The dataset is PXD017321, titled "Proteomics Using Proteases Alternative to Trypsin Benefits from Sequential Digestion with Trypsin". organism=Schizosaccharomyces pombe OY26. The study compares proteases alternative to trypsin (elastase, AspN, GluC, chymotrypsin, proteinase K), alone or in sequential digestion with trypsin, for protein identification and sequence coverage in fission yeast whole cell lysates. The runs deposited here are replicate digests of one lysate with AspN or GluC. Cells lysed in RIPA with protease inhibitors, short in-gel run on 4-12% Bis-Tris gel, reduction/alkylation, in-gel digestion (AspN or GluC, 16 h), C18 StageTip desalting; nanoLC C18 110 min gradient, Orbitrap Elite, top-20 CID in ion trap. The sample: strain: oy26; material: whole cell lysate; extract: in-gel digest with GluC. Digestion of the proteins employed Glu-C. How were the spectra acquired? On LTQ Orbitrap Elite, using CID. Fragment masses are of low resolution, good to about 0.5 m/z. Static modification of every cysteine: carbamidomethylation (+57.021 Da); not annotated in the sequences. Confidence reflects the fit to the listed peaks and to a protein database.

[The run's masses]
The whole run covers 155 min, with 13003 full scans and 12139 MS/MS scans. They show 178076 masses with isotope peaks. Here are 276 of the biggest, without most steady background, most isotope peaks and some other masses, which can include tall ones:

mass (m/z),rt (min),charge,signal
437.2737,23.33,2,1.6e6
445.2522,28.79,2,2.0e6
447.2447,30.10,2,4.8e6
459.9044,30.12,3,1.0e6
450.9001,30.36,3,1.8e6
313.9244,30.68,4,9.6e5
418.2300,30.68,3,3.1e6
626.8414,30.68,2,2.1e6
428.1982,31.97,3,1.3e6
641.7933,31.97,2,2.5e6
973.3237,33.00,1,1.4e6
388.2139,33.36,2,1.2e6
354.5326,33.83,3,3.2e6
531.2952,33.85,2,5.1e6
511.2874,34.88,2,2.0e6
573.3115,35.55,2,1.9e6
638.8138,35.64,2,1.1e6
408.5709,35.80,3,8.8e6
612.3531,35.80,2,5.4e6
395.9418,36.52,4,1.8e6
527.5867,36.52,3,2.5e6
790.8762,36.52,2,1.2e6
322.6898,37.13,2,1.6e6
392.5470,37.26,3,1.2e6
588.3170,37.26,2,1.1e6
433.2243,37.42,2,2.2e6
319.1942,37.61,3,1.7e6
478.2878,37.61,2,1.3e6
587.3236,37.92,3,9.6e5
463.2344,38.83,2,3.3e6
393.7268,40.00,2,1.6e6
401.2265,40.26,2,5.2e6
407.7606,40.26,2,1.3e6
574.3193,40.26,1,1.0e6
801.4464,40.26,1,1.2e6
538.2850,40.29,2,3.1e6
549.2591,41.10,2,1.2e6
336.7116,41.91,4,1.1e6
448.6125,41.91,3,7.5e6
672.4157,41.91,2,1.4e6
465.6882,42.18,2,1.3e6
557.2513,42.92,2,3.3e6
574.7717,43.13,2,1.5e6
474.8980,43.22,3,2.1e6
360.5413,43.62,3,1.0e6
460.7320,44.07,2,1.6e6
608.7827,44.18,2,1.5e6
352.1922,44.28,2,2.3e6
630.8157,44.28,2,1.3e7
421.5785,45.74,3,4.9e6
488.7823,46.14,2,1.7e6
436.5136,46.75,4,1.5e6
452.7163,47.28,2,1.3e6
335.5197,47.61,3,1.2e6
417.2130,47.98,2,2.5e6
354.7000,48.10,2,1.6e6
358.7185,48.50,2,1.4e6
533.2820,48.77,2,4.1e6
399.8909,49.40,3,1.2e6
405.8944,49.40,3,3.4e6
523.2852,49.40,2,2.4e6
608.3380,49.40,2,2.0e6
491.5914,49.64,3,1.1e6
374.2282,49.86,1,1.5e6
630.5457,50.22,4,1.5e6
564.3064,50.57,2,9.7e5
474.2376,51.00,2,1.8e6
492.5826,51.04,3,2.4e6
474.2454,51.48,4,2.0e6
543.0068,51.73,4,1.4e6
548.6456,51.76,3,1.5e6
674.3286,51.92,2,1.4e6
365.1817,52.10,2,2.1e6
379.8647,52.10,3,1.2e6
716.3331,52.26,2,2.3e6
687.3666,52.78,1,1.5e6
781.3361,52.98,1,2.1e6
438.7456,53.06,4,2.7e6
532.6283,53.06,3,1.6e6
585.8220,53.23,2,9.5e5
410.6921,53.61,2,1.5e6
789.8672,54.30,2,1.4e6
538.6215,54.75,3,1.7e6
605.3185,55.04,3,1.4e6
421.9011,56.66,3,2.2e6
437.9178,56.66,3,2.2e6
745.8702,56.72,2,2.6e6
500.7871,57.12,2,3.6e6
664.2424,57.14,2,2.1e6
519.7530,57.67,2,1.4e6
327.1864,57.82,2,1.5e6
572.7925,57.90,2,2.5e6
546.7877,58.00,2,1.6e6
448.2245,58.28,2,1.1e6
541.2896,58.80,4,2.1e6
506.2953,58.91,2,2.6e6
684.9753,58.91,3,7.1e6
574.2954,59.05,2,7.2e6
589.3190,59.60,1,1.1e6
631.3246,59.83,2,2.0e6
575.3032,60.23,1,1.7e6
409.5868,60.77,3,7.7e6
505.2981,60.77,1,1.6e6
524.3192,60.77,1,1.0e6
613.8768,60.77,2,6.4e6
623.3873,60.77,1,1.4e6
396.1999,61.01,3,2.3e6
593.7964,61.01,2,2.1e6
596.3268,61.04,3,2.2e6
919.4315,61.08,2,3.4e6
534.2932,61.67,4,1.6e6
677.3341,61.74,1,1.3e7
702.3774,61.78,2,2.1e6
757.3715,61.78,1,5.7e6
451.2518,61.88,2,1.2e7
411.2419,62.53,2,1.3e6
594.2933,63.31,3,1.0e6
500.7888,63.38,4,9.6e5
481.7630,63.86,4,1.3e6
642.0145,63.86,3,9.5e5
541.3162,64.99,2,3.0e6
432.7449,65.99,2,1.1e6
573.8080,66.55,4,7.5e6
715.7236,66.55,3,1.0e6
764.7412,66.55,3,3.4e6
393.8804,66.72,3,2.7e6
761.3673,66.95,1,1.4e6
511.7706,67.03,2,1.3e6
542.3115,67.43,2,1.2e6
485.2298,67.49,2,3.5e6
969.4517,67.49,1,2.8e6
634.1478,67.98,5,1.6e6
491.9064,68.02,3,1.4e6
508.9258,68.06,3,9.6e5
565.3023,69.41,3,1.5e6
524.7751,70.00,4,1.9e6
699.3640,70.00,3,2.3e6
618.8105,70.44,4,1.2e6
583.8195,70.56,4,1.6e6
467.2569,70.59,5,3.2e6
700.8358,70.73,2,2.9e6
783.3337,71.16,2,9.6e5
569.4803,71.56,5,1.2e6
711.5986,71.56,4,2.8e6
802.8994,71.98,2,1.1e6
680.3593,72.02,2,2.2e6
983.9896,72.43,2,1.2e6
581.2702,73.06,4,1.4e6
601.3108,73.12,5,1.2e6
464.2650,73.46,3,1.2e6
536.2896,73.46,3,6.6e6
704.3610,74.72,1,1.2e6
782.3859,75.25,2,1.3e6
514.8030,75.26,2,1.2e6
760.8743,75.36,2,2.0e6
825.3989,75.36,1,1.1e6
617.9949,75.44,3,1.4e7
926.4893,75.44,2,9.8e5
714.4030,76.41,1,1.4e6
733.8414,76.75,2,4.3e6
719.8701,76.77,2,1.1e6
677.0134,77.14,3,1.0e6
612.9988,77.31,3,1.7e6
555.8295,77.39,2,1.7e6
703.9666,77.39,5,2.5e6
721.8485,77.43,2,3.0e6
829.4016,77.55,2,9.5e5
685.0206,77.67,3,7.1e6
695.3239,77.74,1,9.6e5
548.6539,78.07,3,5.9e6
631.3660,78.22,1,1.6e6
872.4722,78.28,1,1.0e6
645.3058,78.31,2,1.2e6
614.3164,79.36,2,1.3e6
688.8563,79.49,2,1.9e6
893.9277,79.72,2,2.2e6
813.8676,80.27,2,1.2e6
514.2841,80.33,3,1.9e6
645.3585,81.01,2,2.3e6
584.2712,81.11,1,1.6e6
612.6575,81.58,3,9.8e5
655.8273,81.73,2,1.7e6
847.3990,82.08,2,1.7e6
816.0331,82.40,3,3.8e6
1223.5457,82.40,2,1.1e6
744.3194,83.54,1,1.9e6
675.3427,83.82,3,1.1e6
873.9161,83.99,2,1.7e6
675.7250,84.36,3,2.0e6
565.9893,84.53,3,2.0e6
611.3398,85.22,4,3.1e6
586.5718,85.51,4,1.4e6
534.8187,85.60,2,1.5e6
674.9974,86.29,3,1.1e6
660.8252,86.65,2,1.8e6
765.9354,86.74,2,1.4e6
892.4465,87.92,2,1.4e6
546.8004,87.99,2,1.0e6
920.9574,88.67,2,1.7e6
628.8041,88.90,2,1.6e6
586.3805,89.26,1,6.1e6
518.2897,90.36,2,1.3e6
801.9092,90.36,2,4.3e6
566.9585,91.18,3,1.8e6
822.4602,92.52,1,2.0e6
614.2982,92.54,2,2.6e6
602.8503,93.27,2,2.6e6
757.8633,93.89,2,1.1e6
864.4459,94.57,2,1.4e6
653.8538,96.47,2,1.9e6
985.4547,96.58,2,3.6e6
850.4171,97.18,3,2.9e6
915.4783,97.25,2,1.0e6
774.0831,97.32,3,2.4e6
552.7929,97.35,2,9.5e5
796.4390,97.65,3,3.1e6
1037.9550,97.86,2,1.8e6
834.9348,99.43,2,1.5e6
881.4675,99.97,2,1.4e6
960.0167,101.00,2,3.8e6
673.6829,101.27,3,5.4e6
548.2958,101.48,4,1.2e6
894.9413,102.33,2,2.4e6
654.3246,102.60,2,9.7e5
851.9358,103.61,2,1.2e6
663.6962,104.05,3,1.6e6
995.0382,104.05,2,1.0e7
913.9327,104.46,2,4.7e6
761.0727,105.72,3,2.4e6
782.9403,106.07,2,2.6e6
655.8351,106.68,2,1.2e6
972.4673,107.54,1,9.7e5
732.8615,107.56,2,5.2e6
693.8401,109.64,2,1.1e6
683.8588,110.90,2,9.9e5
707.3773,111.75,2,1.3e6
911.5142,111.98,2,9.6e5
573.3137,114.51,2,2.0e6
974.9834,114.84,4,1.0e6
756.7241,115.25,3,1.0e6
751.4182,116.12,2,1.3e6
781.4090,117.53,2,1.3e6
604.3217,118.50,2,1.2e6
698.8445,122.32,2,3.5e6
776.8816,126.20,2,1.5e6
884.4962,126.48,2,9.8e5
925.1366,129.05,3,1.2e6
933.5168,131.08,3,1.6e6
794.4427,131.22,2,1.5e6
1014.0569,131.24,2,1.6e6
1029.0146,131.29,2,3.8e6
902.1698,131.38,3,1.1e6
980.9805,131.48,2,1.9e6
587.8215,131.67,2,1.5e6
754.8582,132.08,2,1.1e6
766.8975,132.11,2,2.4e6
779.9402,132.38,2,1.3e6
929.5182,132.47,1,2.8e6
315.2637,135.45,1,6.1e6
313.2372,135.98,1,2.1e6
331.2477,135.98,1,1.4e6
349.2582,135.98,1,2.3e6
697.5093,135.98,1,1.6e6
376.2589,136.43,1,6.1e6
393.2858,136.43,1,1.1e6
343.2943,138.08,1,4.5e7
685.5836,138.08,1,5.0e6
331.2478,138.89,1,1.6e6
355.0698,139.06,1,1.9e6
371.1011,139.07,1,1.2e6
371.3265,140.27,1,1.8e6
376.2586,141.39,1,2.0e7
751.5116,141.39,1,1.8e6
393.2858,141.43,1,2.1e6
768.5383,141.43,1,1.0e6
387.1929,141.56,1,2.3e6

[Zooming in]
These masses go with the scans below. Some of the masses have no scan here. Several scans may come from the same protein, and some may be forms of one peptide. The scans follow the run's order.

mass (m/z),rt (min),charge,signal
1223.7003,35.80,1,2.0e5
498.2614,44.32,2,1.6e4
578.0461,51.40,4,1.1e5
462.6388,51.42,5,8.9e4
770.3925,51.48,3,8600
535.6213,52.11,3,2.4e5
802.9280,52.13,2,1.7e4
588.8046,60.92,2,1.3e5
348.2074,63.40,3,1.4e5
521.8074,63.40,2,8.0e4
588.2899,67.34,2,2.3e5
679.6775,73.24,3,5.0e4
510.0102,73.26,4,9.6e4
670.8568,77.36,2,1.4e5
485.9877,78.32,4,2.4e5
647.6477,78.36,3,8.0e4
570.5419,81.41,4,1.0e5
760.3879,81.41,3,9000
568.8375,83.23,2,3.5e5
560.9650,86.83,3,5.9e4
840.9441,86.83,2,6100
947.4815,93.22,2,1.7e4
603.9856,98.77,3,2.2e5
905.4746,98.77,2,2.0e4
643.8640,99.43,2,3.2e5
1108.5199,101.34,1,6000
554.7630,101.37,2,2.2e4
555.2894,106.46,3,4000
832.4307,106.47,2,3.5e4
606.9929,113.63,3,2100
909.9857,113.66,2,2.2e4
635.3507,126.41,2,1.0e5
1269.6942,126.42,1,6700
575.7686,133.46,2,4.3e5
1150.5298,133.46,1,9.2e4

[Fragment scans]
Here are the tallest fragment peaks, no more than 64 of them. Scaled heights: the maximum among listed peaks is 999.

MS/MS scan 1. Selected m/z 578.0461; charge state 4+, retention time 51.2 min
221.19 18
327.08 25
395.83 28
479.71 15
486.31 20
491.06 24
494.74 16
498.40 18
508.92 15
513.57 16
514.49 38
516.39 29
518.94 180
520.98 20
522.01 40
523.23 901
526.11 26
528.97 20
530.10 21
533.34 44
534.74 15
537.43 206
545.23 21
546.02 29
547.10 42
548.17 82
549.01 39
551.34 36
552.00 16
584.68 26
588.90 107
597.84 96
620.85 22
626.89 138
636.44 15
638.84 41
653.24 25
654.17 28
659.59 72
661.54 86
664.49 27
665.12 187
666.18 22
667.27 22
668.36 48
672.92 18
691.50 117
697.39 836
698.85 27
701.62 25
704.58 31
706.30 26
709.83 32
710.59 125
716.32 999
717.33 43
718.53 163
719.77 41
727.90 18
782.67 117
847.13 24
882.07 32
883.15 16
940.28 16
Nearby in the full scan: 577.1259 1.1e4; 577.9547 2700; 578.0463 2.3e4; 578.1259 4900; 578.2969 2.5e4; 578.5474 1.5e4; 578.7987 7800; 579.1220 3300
What each peak is: y5 (667.27), y11^2 (661.54), y12^2 (718.53), y13^2 (782.67), y15^2 (882.07), y16^3 (626.89), y17^3 (665.12), y18^3 (697.39), y19^3 (716.32), b5 (547.10)
Call: YGPNDAKKNQVTAVRRDTFE - 0.99
From: Putative proline--tRNA ligase C19C7.06 (prs1, O60155)

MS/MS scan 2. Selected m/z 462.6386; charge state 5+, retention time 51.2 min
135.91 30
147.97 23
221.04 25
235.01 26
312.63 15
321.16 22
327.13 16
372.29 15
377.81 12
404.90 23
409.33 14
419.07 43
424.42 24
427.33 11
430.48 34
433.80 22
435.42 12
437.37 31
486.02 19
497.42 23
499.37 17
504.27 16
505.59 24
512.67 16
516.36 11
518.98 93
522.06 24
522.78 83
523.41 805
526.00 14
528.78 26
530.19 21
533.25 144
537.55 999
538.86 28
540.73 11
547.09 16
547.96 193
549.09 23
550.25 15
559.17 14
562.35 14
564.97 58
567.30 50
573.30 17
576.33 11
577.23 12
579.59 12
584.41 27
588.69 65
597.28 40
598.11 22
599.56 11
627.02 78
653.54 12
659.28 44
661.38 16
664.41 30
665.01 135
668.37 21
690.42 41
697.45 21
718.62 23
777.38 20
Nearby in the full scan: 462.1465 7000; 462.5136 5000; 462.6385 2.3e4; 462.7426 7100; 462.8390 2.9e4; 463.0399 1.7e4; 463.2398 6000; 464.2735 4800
What each peak is: y1 (147.97), y9^2 (547.96), y10^2 (597.28), y17^3 (665.01), b2 (221.04), b5-NH3 (530.19)
Call: YGPNDAKKNQVTAVRRDTFE - 0.99
From: Putative proline--tRNA ligase C19C7.06 (prs1, O60155)

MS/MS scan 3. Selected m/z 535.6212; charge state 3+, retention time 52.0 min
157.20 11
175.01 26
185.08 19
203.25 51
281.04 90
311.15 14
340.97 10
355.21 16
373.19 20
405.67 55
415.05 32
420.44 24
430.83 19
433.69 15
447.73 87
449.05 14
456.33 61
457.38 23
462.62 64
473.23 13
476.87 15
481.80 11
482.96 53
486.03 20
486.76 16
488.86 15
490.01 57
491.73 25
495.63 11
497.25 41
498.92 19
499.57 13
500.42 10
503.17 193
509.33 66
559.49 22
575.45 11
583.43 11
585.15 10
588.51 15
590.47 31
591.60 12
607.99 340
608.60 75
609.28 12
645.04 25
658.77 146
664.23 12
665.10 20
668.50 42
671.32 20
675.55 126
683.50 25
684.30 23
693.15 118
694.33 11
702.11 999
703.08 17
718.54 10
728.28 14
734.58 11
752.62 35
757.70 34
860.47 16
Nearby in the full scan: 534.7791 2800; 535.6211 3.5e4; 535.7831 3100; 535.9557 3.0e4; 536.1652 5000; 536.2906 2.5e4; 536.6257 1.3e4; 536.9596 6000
What each peak is: y6 (590.47), y12^2 (559.49), y13^2 (607.99), y14^2 (658.77), y15^2 (702.11), y16^2 (752.62), b2 (203.25), y15-H2O^2 (693.15), a2 (175.01), y6 13C (591.60)
Call: TTSTPSGIAAKAVGSKE - 0.99
From: Putative proline--tRNA ligase C19C7.06 (prs1, O60155)

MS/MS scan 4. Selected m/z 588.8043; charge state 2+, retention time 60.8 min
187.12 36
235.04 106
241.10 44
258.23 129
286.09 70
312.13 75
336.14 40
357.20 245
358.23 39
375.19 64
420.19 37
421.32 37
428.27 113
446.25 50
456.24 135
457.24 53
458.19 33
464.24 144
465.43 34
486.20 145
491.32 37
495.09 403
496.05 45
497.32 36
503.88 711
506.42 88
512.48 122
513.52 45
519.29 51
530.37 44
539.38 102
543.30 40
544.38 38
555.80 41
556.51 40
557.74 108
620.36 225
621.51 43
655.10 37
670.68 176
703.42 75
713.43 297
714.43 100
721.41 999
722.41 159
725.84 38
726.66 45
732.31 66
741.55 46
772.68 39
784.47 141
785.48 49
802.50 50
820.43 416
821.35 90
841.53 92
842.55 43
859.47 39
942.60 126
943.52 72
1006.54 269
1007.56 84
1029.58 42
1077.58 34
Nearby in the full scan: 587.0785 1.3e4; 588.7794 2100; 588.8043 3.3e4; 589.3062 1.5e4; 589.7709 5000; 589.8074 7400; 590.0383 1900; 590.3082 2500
What each peak is: y2 (235.04), y3 (336.14), y5 (464.24), y6 (620.36), y7 (721.41), y8 (820.43), y9 (1006.54), y9^2 (503.88), y10 (1077.58), b3 (357.20), b4 (456.24), b6 (713.43), b7 (784.47), b8 (841.53), b9 (942.60), b10 (1029.58), y4-H2O (375.19), y5-H2O (446.25), y7-H2O (703.42), y8-H2O (802.50), a4 (428.27), b5-H2O or y10^2 (539.38), b3 13C (358.23), b4 13C (457.24), y5 13C (465.43), y6 13C (621.51), b6 13C (714.43), y7 13C (722.41), b7 13C (785.48), y8 13C (821.35), b8 13C (842.55), b9 13C (943.52), y9 13C (1007.56)
Call: VAWVTRAGTSE - 0.99
From: Putative proline--tRNA ligase C19C7.06 (prs1, O60155)

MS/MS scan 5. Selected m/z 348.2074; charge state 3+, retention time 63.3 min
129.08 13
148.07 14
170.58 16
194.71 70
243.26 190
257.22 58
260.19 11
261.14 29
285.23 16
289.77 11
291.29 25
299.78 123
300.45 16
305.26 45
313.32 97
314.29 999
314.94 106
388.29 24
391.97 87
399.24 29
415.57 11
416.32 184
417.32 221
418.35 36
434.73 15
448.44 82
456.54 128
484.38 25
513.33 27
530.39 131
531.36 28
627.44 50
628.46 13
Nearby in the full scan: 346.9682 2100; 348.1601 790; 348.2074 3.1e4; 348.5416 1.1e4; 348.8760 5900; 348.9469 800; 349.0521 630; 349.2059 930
What each peak is: y2 (261.14), y3 (417.32), y4 (530.39), y5 (627.44), y5^2 (314.29), y8^2 (456.54), b2 (260.19), b4 (416.32), b5 (513.33), b7^2 (391.97), b8^2 (448.44), b2-NH3 or y2-H2O (243.26), y3 13C (418.35), y4 13C (531.36), y5 13C (628.46)
Call: MKGVPLRLE - 0.99
From: Putative proline--tRNA ligase C19C7.06 (prs1, O60155)

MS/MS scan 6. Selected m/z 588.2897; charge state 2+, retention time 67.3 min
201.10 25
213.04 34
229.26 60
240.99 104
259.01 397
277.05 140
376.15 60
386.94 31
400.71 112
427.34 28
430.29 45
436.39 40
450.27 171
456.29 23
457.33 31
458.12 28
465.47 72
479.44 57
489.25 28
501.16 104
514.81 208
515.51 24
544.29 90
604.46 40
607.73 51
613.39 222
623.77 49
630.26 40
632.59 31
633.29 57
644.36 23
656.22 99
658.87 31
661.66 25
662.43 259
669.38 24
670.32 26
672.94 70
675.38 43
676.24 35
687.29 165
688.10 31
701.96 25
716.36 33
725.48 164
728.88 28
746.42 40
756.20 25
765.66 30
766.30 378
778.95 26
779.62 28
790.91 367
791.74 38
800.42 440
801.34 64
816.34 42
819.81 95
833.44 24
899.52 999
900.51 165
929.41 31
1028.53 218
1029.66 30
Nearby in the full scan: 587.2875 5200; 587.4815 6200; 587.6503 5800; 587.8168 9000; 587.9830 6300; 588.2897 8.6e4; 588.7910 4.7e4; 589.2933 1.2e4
What each peak is: y2 (277.05), y3 (376.15), y4 (489.25), y6 (675.38), y7 (746.42), b4 (430.29), b5 (501.16), b7 (687.29), b8 (800.42), b8^2 (400.71), b9 (899.52), b9^2 (450.27), b10 (1028.53), b10^2 (514.81), b7-H2O (669.38), b7-NH3 (670.32), b7 13C (688.10), b8 13C (801.34), b9 13C (900.51), b10 13C (1029.66)
Call: ARMAAADLVEE - 0.99
From: Putative proline--tRNA ligase C19C7.06 (prs1, O60155)

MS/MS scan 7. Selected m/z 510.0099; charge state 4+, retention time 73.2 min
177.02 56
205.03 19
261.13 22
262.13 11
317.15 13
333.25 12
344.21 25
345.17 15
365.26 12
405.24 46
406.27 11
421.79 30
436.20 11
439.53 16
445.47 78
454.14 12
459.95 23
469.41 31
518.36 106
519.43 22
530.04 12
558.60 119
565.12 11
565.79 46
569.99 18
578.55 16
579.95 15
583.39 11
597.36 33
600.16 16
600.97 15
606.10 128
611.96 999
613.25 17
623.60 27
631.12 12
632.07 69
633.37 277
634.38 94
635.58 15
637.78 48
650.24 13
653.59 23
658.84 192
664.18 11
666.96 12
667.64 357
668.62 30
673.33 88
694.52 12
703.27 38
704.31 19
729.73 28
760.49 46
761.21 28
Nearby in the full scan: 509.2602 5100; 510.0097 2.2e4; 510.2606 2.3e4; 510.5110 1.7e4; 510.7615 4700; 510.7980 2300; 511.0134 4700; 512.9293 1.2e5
What each peak is: y3 (405.24), y4 (518.36), y5 (633.37), y12^2 (673.33), y13^2 (729.73), y15^3 (558.60), y16^3 (611.96), b11^2 (632.07), b12^2 (667.64), b14^2 (760.49), y16-H2O^3 or y16-NH3^3 (606.10), y3 13C (406.27), y4 13C (519.43), y5 13C (634.38)
Call: GFCSKLADRLNAADIRTE - 0.99
From: Putative proline--tRNA ligase C19C7.06 (prs1, O60155)

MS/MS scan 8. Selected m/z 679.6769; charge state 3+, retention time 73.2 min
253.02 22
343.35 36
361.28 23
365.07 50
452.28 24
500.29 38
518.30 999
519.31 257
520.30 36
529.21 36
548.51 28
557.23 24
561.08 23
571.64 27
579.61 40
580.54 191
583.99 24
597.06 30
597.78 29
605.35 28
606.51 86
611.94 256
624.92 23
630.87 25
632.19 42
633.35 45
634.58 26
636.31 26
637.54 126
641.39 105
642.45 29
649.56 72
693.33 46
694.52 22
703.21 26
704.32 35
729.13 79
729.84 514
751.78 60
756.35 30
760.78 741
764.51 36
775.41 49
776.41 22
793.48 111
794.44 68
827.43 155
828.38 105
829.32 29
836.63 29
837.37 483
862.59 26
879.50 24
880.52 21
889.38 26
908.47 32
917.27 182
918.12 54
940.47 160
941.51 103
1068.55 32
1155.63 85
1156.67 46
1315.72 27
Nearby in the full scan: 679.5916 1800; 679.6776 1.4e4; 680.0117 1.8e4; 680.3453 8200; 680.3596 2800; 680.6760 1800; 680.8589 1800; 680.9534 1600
Same neutral mass as scan 7, at another charge and at about the same time. The peaks in common include scan 7's b14^2, y4, y5, y13^2 and y16^3.
What each peak is: y4 (518.30), y5 (633.35), y6 (704.32), y7 (775.41), y8 (889.38), y11^2 (637.54), y13^2 (729.84), y14^2 (793.48), y15^2 (837.37), y16^2 (917.27), y16^3 (611.94), b3 (365.07), b4 (452.28), b6 (693.33), b7 (764.51), b8 (879.50), b14^2 (760.78), y4-H2O (500.29), y4 13C (519.31), b6 13C (694.52), y7 13C (776.41)
Call: GFCSKLADRLNAADIRTE - 0.99
From: Putative proline--tRNA ligase C19C7.06 (prs1, O60155)

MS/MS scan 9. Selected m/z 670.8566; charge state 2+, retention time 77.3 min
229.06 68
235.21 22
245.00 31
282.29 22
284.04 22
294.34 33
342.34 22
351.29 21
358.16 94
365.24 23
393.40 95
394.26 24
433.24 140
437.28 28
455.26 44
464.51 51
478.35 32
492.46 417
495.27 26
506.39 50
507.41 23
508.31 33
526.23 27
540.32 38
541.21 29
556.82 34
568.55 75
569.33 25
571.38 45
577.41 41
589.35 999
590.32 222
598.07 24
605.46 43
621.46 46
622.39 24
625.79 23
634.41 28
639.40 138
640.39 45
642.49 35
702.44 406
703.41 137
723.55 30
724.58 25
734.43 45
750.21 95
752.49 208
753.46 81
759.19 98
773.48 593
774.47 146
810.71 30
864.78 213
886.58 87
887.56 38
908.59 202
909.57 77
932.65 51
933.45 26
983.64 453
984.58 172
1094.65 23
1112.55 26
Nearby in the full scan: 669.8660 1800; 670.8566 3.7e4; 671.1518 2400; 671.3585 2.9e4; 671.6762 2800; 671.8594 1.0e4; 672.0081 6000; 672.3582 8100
What each peak is: y2 (235.21), y4 (433.24), y5 (589.35), y6 (702.44), y7 (773.48), y8 (886.58), y9 (983.64), y9^2 (492.46), y10^2 (556.82), b3 (358.16), b4 (455.26), b6 (639.40), b7 (752.49), b8 (908.59), y5-H2O (571.38), y10-H2O (1094.65), b4-H2O (437.28), b6-H2O (621.46), b7-H2O (734.43), a5 (540.32), y5 13C (590.32), b6-H2O 13C (622.39), b6 13C (640.39), y6 13C (703.41), b7 13C (753.46), y7 13C (774.47), y8 13C (887.56), b8 13C (909.57), y9 13C (984.58)
Call: LDEPIAIRPTSE - 0.99
From: Putative proline--tRNA ligase C19C7.06 (prs1, O60155)

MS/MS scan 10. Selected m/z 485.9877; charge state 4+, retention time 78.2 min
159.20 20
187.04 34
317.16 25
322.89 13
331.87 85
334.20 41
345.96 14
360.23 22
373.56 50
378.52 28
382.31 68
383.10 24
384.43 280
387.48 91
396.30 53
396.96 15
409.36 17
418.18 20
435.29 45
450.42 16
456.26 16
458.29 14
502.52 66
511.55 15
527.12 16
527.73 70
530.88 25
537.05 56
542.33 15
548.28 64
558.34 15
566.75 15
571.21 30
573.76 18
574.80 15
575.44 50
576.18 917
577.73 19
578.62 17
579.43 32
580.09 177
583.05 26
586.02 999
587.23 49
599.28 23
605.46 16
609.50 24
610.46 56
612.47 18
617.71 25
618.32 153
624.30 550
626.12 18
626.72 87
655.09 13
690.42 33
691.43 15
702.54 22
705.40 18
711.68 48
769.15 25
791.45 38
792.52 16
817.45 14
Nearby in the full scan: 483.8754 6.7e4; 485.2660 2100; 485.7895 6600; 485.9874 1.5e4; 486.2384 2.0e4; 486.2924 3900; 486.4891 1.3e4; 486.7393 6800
What each peak is: y2 (334.20), y9^2 (576.18), y9^3 (384.43), y10^2 (626.72), y14^3 (586.02), y15^3 (624.30), b2 (187.04), b6 (690.42), b7 (791.45), b7^2 (396.30), b7-H2O^2 (387.48), y14-NH3^3 or y14-H2O^3 (580.09), b6 13C (691.43), b7 13C (792.52)
Call: ADLRAYTPGYKFSHWE - 0.99
From: Putative proline--tRNA ligase C19C7.06 (prs1, O60155)

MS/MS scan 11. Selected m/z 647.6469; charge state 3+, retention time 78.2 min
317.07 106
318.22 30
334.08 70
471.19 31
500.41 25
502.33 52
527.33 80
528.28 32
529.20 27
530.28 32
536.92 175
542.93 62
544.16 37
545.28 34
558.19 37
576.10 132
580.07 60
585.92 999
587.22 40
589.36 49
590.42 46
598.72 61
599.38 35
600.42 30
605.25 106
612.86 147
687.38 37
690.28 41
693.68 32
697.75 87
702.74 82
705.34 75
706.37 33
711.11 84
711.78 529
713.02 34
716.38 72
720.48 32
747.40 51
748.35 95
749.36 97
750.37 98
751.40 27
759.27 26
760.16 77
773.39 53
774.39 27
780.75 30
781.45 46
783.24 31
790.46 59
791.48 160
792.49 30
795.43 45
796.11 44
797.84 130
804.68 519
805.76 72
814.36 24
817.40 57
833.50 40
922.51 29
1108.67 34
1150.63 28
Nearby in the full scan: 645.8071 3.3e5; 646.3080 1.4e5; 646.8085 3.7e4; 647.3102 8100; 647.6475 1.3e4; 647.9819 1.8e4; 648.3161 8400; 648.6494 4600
Same neutral mass as scan 10, at another charge and at about the same time. Shared peaks include that scan's b6, b7, y2, y9^2 and y14^3.
What each peak is: y2 (334.08), y3 (471.19), y4 (558.19), y5 (705.34), y6 (833.50), y9 (1150.63), y9^2 (576.10), y14^3 (585.92), b6 (690.28), b7 (791.48), b10 (1108.67), b14^2 (804.68), b14^3 (536.92), y5-H2O (687.38), b7-H2O (773.39), y5 13C (706.37), b7 13C (792.49)
Call: ADLRAYTPGYKFSHWE - 0.99
From: Putative proline--tRNA ligase C19C7.06 (prs1, O60155)

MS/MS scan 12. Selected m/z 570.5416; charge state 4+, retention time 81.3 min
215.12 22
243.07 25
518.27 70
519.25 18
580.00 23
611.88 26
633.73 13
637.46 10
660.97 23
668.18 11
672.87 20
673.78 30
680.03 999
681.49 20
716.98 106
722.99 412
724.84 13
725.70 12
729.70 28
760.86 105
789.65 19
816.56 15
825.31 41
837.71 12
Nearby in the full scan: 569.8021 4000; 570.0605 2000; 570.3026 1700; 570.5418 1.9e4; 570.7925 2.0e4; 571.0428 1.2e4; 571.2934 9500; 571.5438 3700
Compared with scan 7, the neutral mass is about 242.13 Da heavier. The peaks in common include scan 7's y4, y12^2, y13^2 and y16^3.
What each peak is: y4 (518.27), y10^2 (580.00), y12^2 (672.87), y13^2 (729.70), y16^3 (611.88), y17^3 (660.97), y18^3 (680.03), y19^3 (722.99), b2 (243.07), y19-H2O^3 (716.98), a2 (215.12), y4 13C (519.25)
Call: IEGFCSKLADRLNAADIRTE - 0.98
From: Putative proline--tRNA ligase C19C7.06 (prs1, O60155)

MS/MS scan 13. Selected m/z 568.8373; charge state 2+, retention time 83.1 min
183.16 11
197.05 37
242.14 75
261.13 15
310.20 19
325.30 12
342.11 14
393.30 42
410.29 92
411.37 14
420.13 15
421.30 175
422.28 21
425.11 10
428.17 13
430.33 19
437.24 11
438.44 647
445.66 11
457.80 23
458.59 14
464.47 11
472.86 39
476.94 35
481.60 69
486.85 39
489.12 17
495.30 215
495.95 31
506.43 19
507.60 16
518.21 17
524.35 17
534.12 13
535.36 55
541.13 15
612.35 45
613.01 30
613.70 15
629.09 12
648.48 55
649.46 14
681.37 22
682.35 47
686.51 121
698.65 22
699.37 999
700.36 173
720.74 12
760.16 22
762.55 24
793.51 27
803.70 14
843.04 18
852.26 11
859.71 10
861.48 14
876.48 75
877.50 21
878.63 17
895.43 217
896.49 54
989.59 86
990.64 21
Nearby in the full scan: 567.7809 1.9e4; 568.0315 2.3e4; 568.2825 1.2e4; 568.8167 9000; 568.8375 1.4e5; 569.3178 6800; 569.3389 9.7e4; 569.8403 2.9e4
What each peak is: y6 (699.37), y8 (895.43), b2 (242.14), b4 (438.44), b5 (535.36), b6 (648.48), b7 (762.55), b8 (876.48), b9 (989.59), b9^2 (495.30), y6-H2O (681.37), y6-NH3 (682.35), b4-NH3 (421.30), a4 (410.29), b4-NH3 13C (422.28), b6 13C (649.46), y6 13C (700.36), y8 13C (896.49)
Call: KIPVPLNNLE - 0.99
From: Putative proline--tRNA ligase C19C7.06 (prs1, O60155)

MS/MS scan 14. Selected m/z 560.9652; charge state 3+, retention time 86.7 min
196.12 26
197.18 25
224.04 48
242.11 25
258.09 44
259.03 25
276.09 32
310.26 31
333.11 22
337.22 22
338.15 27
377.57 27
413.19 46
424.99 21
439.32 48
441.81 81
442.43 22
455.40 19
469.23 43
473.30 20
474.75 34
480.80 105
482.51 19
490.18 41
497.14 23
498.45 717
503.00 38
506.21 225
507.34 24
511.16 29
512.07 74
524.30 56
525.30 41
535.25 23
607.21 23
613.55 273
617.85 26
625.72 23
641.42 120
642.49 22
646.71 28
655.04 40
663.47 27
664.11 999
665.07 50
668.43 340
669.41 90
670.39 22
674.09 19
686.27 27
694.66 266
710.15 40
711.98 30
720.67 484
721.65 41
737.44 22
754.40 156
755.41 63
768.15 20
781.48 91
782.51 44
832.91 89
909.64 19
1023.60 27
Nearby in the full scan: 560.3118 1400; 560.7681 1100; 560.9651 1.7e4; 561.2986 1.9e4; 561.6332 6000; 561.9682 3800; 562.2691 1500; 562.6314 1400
What each peak is: y2 (276.09), y3 (413.19), y5 (641.42), y6 (754.40), y7^2 (441.81), y8^2 (498.45), y10^2 (613.55), y11^2 (664.11), y12^2 (720.67), y12^3 (480.80), b2 (242.11), b6 (686.27), y2-H2O (258.09), y4-H2O (524.30), b3-H2O (337.22), b4-NH3 (439.32), b6-H2O (668.43), b7-H2O (781.48), b12-H2O^2 (694.66), b13-H2O^3 (506.21), y5 13C (642.49), b6-H2O 13C (669.41), y6 13C (755.41), b7-H2O 13C (782.51)
Call: QLITDDLKLVEHQE - 0.99
From: Putative proline--tRNA ligase C19C7.06 (prs1, O60155)

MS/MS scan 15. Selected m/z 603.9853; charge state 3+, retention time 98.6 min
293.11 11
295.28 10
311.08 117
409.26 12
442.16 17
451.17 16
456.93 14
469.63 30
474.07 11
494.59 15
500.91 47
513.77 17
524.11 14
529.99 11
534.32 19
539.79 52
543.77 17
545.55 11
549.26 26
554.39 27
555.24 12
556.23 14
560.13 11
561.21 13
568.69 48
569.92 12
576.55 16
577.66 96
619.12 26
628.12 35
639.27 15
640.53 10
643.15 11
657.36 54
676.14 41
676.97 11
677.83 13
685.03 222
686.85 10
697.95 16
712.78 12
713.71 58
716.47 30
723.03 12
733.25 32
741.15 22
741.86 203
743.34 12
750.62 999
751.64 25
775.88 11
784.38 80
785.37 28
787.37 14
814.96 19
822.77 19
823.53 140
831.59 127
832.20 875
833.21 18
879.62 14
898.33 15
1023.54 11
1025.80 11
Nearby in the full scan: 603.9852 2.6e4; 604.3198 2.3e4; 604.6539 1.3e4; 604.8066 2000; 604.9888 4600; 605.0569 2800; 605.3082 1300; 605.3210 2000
What each peak is: y2 (311.08), y5 (657.36), b7 (713.71), b8 (784.38), b11^2 (577.66), b12^2 (628.12), b13^2 (685.03), b14^2 (750.62), b15^2 (832.20), b12-H2O^2 (619.12), b13-H2O^2 (676.14), b14-H2O^2 or b14-NH3^2 (741.86)
Call: KGVSDLLAKIQTNMYE - 0.99
From: Putative proline--tRNA ligase C19C7.06 (prs1, O60155)

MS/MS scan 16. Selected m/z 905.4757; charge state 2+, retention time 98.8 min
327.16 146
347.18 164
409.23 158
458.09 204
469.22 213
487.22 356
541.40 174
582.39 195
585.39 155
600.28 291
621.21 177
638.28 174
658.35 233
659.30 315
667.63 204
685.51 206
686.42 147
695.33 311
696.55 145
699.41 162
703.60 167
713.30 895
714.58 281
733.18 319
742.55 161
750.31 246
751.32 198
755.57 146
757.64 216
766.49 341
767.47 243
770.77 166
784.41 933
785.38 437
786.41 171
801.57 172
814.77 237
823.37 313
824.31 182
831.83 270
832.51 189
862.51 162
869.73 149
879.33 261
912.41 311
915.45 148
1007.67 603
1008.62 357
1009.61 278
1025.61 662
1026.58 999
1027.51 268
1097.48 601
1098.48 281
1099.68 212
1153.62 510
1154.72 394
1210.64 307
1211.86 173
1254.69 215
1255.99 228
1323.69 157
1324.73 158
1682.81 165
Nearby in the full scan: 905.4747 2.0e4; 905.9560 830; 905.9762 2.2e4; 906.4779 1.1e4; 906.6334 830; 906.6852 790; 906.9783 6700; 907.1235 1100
What each peak is: y8 (1026.58), y9 (1097.48), y10 (1210.64), y11 (1323.69), b5 (487.22), b6 (600.28), b7 (713.30), b8 (784.41), b9 (912.41), b10 (1025.61), b11 (1153.62), b12 (1254.69), b5-H2O (469.22), b6-H2O (582.39), b7-H2O (695.33), b8-H2O (766.49), b10-H2O (1007.67), b8 13C (785.38), b10-H2O 13C (1008.62), y8 13C (1027.51), y9 13C (1098.48), b11 13C (1154.72), y11 13C (1324.73)
Call: KGVSDLLAKIQTNMYE - 0.99
From: Putative proline--tRNA ligase C19C7.06 (prs1, O60155)

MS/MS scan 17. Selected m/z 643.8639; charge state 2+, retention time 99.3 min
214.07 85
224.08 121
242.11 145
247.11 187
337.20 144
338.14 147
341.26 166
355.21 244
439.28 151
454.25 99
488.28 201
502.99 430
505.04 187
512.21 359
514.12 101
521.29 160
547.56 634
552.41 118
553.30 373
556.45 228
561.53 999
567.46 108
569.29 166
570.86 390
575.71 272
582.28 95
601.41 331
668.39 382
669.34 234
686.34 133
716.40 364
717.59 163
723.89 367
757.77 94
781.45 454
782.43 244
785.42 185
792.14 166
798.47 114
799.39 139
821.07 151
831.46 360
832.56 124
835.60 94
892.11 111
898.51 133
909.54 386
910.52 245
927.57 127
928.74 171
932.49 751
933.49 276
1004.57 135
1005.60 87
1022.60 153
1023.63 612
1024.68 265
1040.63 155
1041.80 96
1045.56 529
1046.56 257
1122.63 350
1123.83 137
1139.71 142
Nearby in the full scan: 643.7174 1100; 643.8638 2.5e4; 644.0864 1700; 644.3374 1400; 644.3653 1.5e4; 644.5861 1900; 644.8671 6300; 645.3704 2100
Relative to scan 14, this peptide measures about 394.16 Da lighter. The peaks in common include scan 14's b2 and b6. Moved by the same mass: that scan's y5 to 247.11 (y2 here).
What each peak is: y2 (247.11), y4 (488.28), y5 (601.41), y6 (716.40), y7 (831.46), y8 (932.49), y9 (1045.56), b2 (242.11), b3 (355.21), b6 (686.34), b7 (799.39), b8 (927.57), b9 (1040.63), b10 (1139.71), b2-H2O (224.08), b3-H2O (337.20), b3-NH3 (338.14), b4-NH3 (439.28), b5-H2O (553.30), b9-H2O (1022.60), b10-NH3 (1122.63), a2 (214.07), y6 13C (717.59), y7 13C (832.56), y8 13C (933.49), b9 13C (1041.80), y9 13C (1046.56)
Call: QLITDDLKLVE - 0.99
From: Putative proline--tRNA ligase C19C7.06 (prs1, O60155)

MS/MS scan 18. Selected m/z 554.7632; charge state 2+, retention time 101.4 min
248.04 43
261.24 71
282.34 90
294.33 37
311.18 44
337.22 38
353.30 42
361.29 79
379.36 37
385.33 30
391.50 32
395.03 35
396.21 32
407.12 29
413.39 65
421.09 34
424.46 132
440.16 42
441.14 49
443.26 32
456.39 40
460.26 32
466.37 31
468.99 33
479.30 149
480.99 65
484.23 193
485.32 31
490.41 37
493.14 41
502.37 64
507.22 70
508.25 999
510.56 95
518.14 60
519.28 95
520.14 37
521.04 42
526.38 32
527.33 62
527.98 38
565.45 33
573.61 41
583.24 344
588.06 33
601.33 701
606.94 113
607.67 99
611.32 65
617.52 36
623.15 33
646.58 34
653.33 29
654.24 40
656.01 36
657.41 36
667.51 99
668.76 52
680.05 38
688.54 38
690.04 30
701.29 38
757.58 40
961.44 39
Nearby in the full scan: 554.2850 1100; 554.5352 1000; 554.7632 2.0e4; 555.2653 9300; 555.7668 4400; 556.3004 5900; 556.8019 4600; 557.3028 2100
What each peak is: y2 (261.24), y3 (421.09), y4 (508.25), b5 (502.37), b6 (601.33), b7 (688.54), b9 (961.44), b5-H2O (484.23), b6-H2O (583.24), a4 (361.29), b5-H2O 13C (485.32)
Call: SVDSLVSCLE - 0.99
From: Putative proline--tRNA ligase C19C7.06 (prs1, O60155)

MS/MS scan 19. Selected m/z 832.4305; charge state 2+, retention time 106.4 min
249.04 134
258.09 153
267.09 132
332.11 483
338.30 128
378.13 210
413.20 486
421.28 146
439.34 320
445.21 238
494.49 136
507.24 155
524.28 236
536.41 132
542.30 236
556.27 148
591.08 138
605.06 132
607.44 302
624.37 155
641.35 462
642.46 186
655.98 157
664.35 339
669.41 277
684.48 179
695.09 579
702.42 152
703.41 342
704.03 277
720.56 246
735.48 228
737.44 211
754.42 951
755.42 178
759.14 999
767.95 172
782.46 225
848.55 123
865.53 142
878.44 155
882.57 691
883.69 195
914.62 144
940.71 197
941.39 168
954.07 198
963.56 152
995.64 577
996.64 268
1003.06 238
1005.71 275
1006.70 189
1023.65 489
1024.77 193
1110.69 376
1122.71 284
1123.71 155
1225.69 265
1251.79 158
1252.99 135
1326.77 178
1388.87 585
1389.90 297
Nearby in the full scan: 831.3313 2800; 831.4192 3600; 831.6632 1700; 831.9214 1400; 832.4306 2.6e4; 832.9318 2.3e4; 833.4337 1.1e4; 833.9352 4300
Compared with scan 14, this peptide measures about 17.03 Da lighter. Shared peaks include that scan's y3, y5, y6 and y12^2. Shifted by that mass: that scan's b6 to 669.41.
What each peak is: y3 (413.20), y4 (542.30), y5 (641.35), y6 (754.42), y7 (882.57), y8 (995.64), y9 (1110.69), y10 (1225.69), y11 (1326.77), y12^2 (720.56), b3 (338.30), b4 (439.34), b6 (669.41), b7 (782.46), b9 (1023.65), b10 (1122.71), b11 (1251.79), b12 (1388.87), b12^2 (695.09), b13^2 (759.14), y4-H2O (524.28), y5-NH3 (624.37), y6-NH3 (737.44), y7-NH3 (865.53), b4-H2O (421.28), b5-H2O (536.41), b9-H2O (1005.71), y5 13C (642.46), y6 13C (755.42), y7 13C (883.69), y8 13C (996.64), b9-H2O 13C (1006.70), b9 13C (1024.77), b10 13C (1123.71), b11 13C (1252.99), b12 13C (1389.90)
Call: [Gln->pyro-Glu]-QLITDDLKLVEHQE - 0.99
From: Putative proline--tRNA ligase C19C7.06 (prs1, O60155)

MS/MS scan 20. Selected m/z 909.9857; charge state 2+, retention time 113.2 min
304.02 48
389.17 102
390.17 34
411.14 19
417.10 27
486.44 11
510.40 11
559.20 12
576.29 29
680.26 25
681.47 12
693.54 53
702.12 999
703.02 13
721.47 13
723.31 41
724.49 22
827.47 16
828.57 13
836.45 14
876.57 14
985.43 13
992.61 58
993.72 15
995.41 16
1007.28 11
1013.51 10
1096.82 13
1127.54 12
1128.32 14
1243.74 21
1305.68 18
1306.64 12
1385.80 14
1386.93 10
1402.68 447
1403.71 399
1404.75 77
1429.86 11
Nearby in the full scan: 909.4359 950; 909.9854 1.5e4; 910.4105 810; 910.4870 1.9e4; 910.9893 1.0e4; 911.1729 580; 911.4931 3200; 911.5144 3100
What each peak is: y3 (390.17), y5 (576.29), y6 (723.31), y7 (836.45), y9 (992.61), y13 (1402.68), y13^2 (702.12), b3 (304.02), b4 (417.10), b8 (827.47), b12 (1243.74), a4 (389.17), y6 13C (724.49), y9 13C (993.72), y13 13C (1403.71)
Call: VFGIPPTDVGIFSVNKE - 0.99
From: Putative proline--tRNA ligase C19C7.06 (prs1, O60155)

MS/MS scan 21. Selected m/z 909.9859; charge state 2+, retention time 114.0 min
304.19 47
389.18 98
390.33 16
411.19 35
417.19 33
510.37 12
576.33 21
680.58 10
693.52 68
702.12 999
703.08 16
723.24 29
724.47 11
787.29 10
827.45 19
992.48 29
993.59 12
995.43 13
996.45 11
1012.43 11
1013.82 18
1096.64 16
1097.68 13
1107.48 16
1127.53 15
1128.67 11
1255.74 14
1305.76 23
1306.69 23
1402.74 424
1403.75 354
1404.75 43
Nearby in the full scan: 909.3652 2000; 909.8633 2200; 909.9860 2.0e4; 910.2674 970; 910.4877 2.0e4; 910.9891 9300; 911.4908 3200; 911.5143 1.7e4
Same precursor as scan 20. Recurring here: scan 20's b3, b4, b8, y5, y6, y9, y13 and y13^2.
What each peak is: y5 (576.33), y6 (723.24), y9 (992.48), y12 (1305.76), y13 (1402.74), y13^2 (702.12), b3 (304.19), b4 (417.19), b8 (827.45), b11 (1096.64), a4 (389.18), y9 13C (993.59), b11 13C (1097.68), y12 13C (1306.69), y13 13C (1403.75)
Call: VFGIPPTDVGIFSVNKE - 0.99
From: Putative proline--tRNA ligase C19C7.06 (prs1, O60155)

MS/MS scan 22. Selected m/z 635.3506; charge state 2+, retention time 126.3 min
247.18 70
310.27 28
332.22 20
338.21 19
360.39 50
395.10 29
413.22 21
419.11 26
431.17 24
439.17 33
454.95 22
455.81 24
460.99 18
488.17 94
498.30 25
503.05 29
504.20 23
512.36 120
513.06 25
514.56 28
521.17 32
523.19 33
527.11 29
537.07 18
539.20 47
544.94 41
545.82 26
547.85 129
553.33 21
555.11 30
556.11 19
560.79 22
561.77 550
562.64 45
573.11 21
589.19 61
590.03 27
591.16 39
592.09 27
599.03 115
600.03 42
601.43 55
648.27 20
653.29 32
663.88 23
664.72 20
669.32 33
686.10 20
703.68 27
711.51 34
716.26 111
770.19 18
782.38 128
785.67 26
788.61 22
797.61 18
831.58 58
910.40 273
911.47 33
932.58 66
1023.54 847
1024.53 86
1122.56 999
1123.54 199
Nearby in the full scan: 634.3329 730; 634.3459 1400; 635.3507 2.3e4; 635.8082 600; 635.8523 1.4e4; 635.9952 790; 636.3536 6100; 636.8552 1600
Compared with scan 17, the neutral mass is about 17.03 Da lighter. The peaks in common include that scan's y2, y4, y5, y6, y7 and y8. Shifted by that mass: that scan's b3 to 338.21, b6 to 669.32, b7 to 782.38, b8 to 910.40, b9 to 1023.54.
What each peak is: y2 (247.18), y3 (360.39), y4 (488.17), y5 (601.43), y6 (716.26), y7 (831.58), y8 (932.58), b3 (338.21), b4 (439.17), b6 (669.32), b7 (782.38), b8 (910.40), b9 (1023.54), b9^2 (512.36), b10 (1122.56), b10^2 (561.77), a3 (310.27), b8 13C (911.47), b9 13C (1024.53), b10 13C (1123.54)
Call: [Gln->pyro-Glu]-QLITDDLKLVE - 0.99
From: Putative proline--tRNA ligase C19C7.06 (prs1, O60155)

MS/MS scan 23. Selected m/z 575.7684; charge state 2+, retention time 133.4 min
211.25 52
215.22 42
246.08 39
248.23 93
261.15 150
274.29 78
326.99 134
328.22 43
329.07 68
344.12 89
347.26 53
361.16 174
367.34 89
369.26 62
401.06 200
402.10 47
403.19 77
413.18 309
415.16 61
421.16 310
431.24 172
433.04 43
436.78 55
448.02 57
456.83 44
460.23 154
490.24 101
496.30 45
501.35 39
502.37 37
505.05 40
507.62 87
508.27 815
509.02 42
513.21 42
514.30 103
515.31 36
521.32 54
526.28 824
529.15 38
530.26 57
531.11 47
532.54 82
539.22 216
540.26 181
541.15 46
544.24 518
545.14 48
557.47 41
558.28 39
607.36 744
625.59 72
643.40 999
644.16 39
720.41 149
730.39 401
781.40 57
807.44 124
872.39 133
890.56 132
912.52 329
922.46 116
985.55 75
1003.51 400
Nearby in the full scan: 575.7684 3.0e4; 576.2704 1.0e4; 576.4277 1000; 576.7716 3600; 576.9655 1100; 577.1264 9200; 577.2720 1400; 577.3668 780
Relative to scan 18, the neutral mass is about 42.01 Da heavier. Shared peaks include scan 18's y2, y3 and y4. Shifted by that mass: that scan's b5 to 544.24, b6 to 643.40, b7 to 730.39, b9 to 1003.51.
What each peak is: y2 (261.15), y3 (421.16), y4 (508.27), y5 (607.36), y6 (720.41), y7 (807.44), y8 (922.46), b3 (344.12), b4 (431.24), b5 (544.24), b6 (643.40), b7 (730.39), b8 (890.56), b9 (1003.51), y4-H2O (490.24), b2-H2O (211.25), b4-H2O (413.18), b5-H2O (526.28), b8-H2O (872.39), b9-H2O (985.55), b5 13C (545.14)
Call: [Acetyl]-SVDSLVSCLE - 0.99
From: Putative proline--tRNA ligase C19C7.06 (prs1, O60155)

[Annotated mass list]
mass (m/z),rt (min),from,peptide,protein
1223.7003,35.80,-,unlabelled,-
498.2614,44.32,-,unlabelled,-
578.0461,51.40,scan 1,YGPNDAKKNQVTAVRRDTFE,prs1
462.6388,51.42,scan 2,YGPNDAKKNQVTAVRRDTFE,prs1
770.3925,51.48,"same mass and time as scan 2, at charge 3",YGPNDAKKNQVTAVRRDTFE,prs1
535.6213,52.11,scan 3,TTSTPSGIAAKAVGSKE,prs1
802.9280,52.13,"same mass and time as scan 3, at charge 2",TTSTPSGIAAKAVGSKE,prs1
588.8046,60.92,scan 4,VAWVTRAGTSE,prs1
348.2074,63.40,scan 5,MKGVPLRLE,prs1
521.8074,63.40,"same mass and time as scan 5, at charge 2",MKGVPLRLE,prs1
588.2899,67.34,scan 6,ARMAAADLVEE,prs1
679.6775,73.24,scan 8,GFCSKLADRLNAADIRTE,prs1
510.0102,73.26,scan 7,GFCSKLADRLNAADIRTE,prs1
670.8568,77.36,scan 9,LDEPIAIRPTSE,prs1
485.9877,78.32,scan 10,ADLRAYTPGYKFSHWE,prs1
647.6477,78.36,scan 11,ADLRAYTPGYKFSHWE,prs1
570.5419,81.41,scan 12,IEGFCSKLADRLNAADIRTE,prs1
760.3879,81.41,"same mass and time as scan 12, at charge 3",IEGFCSKLADRLNAADIRTE,prs1
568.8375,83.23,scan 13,KIPVPLNNLE,prs1
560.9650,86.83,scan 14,QLITDDLKLVEHQE,prs1
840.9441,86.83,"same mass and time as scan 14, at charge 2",QLITDDLKLVEHQE,prs1
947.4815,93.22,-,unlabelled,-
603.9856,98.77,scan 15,KGVSDLLAKIQTNMYE,prs1
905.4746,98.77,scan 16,KGVSDLLAKIQTNMYE,prs1
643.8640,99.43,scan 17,QLITDDLKLVE,prs1
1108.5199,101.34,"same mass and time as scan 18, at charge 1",SVDSLVSCLE,prs1
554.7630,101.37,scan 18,SVDSLVSCLE,prs1
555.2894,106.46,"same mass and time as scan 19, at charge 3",[Gln->pyro-Glu]-QLITDDLKLVEHQE,prs1
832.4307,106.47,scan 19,[Gln->pyro-Glu]-QLITDDLKLVEHQE,prs1
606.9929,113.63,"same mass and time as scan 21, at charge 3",VFGIPPTDVGIFSVNKE,prs1
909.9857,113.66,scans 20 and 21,VFGIPPTDVGIFSVNKE,prs1
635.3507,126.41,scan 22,[Gln->pyro-Glu]-QLITDDLKLVE,prs1
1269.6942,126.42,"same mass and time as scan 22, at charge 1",[Gln->pyro-Glu]-QLITDDLKLVE,prs1
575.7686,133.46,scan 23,[Acetyl]-SVDSLVSCLE,prs1
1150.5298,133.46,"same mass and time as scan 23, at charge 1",[Acetyl]-SVDSLVSCLE,prs1

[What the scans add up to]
- Scans 1, 2, 3, 4, 5, 6, 7, 8, 9, 10, 11, 12, 13, 14, 15, 16, 17, 18, 19, 20, 21, 22 and 23: 15 peptides of Putative proline--tRNA ligase C19C7.06 (prs1, O60155). These scans cover residues 2-25, 73-117, 292-314 and 520-610 of its 716 residues.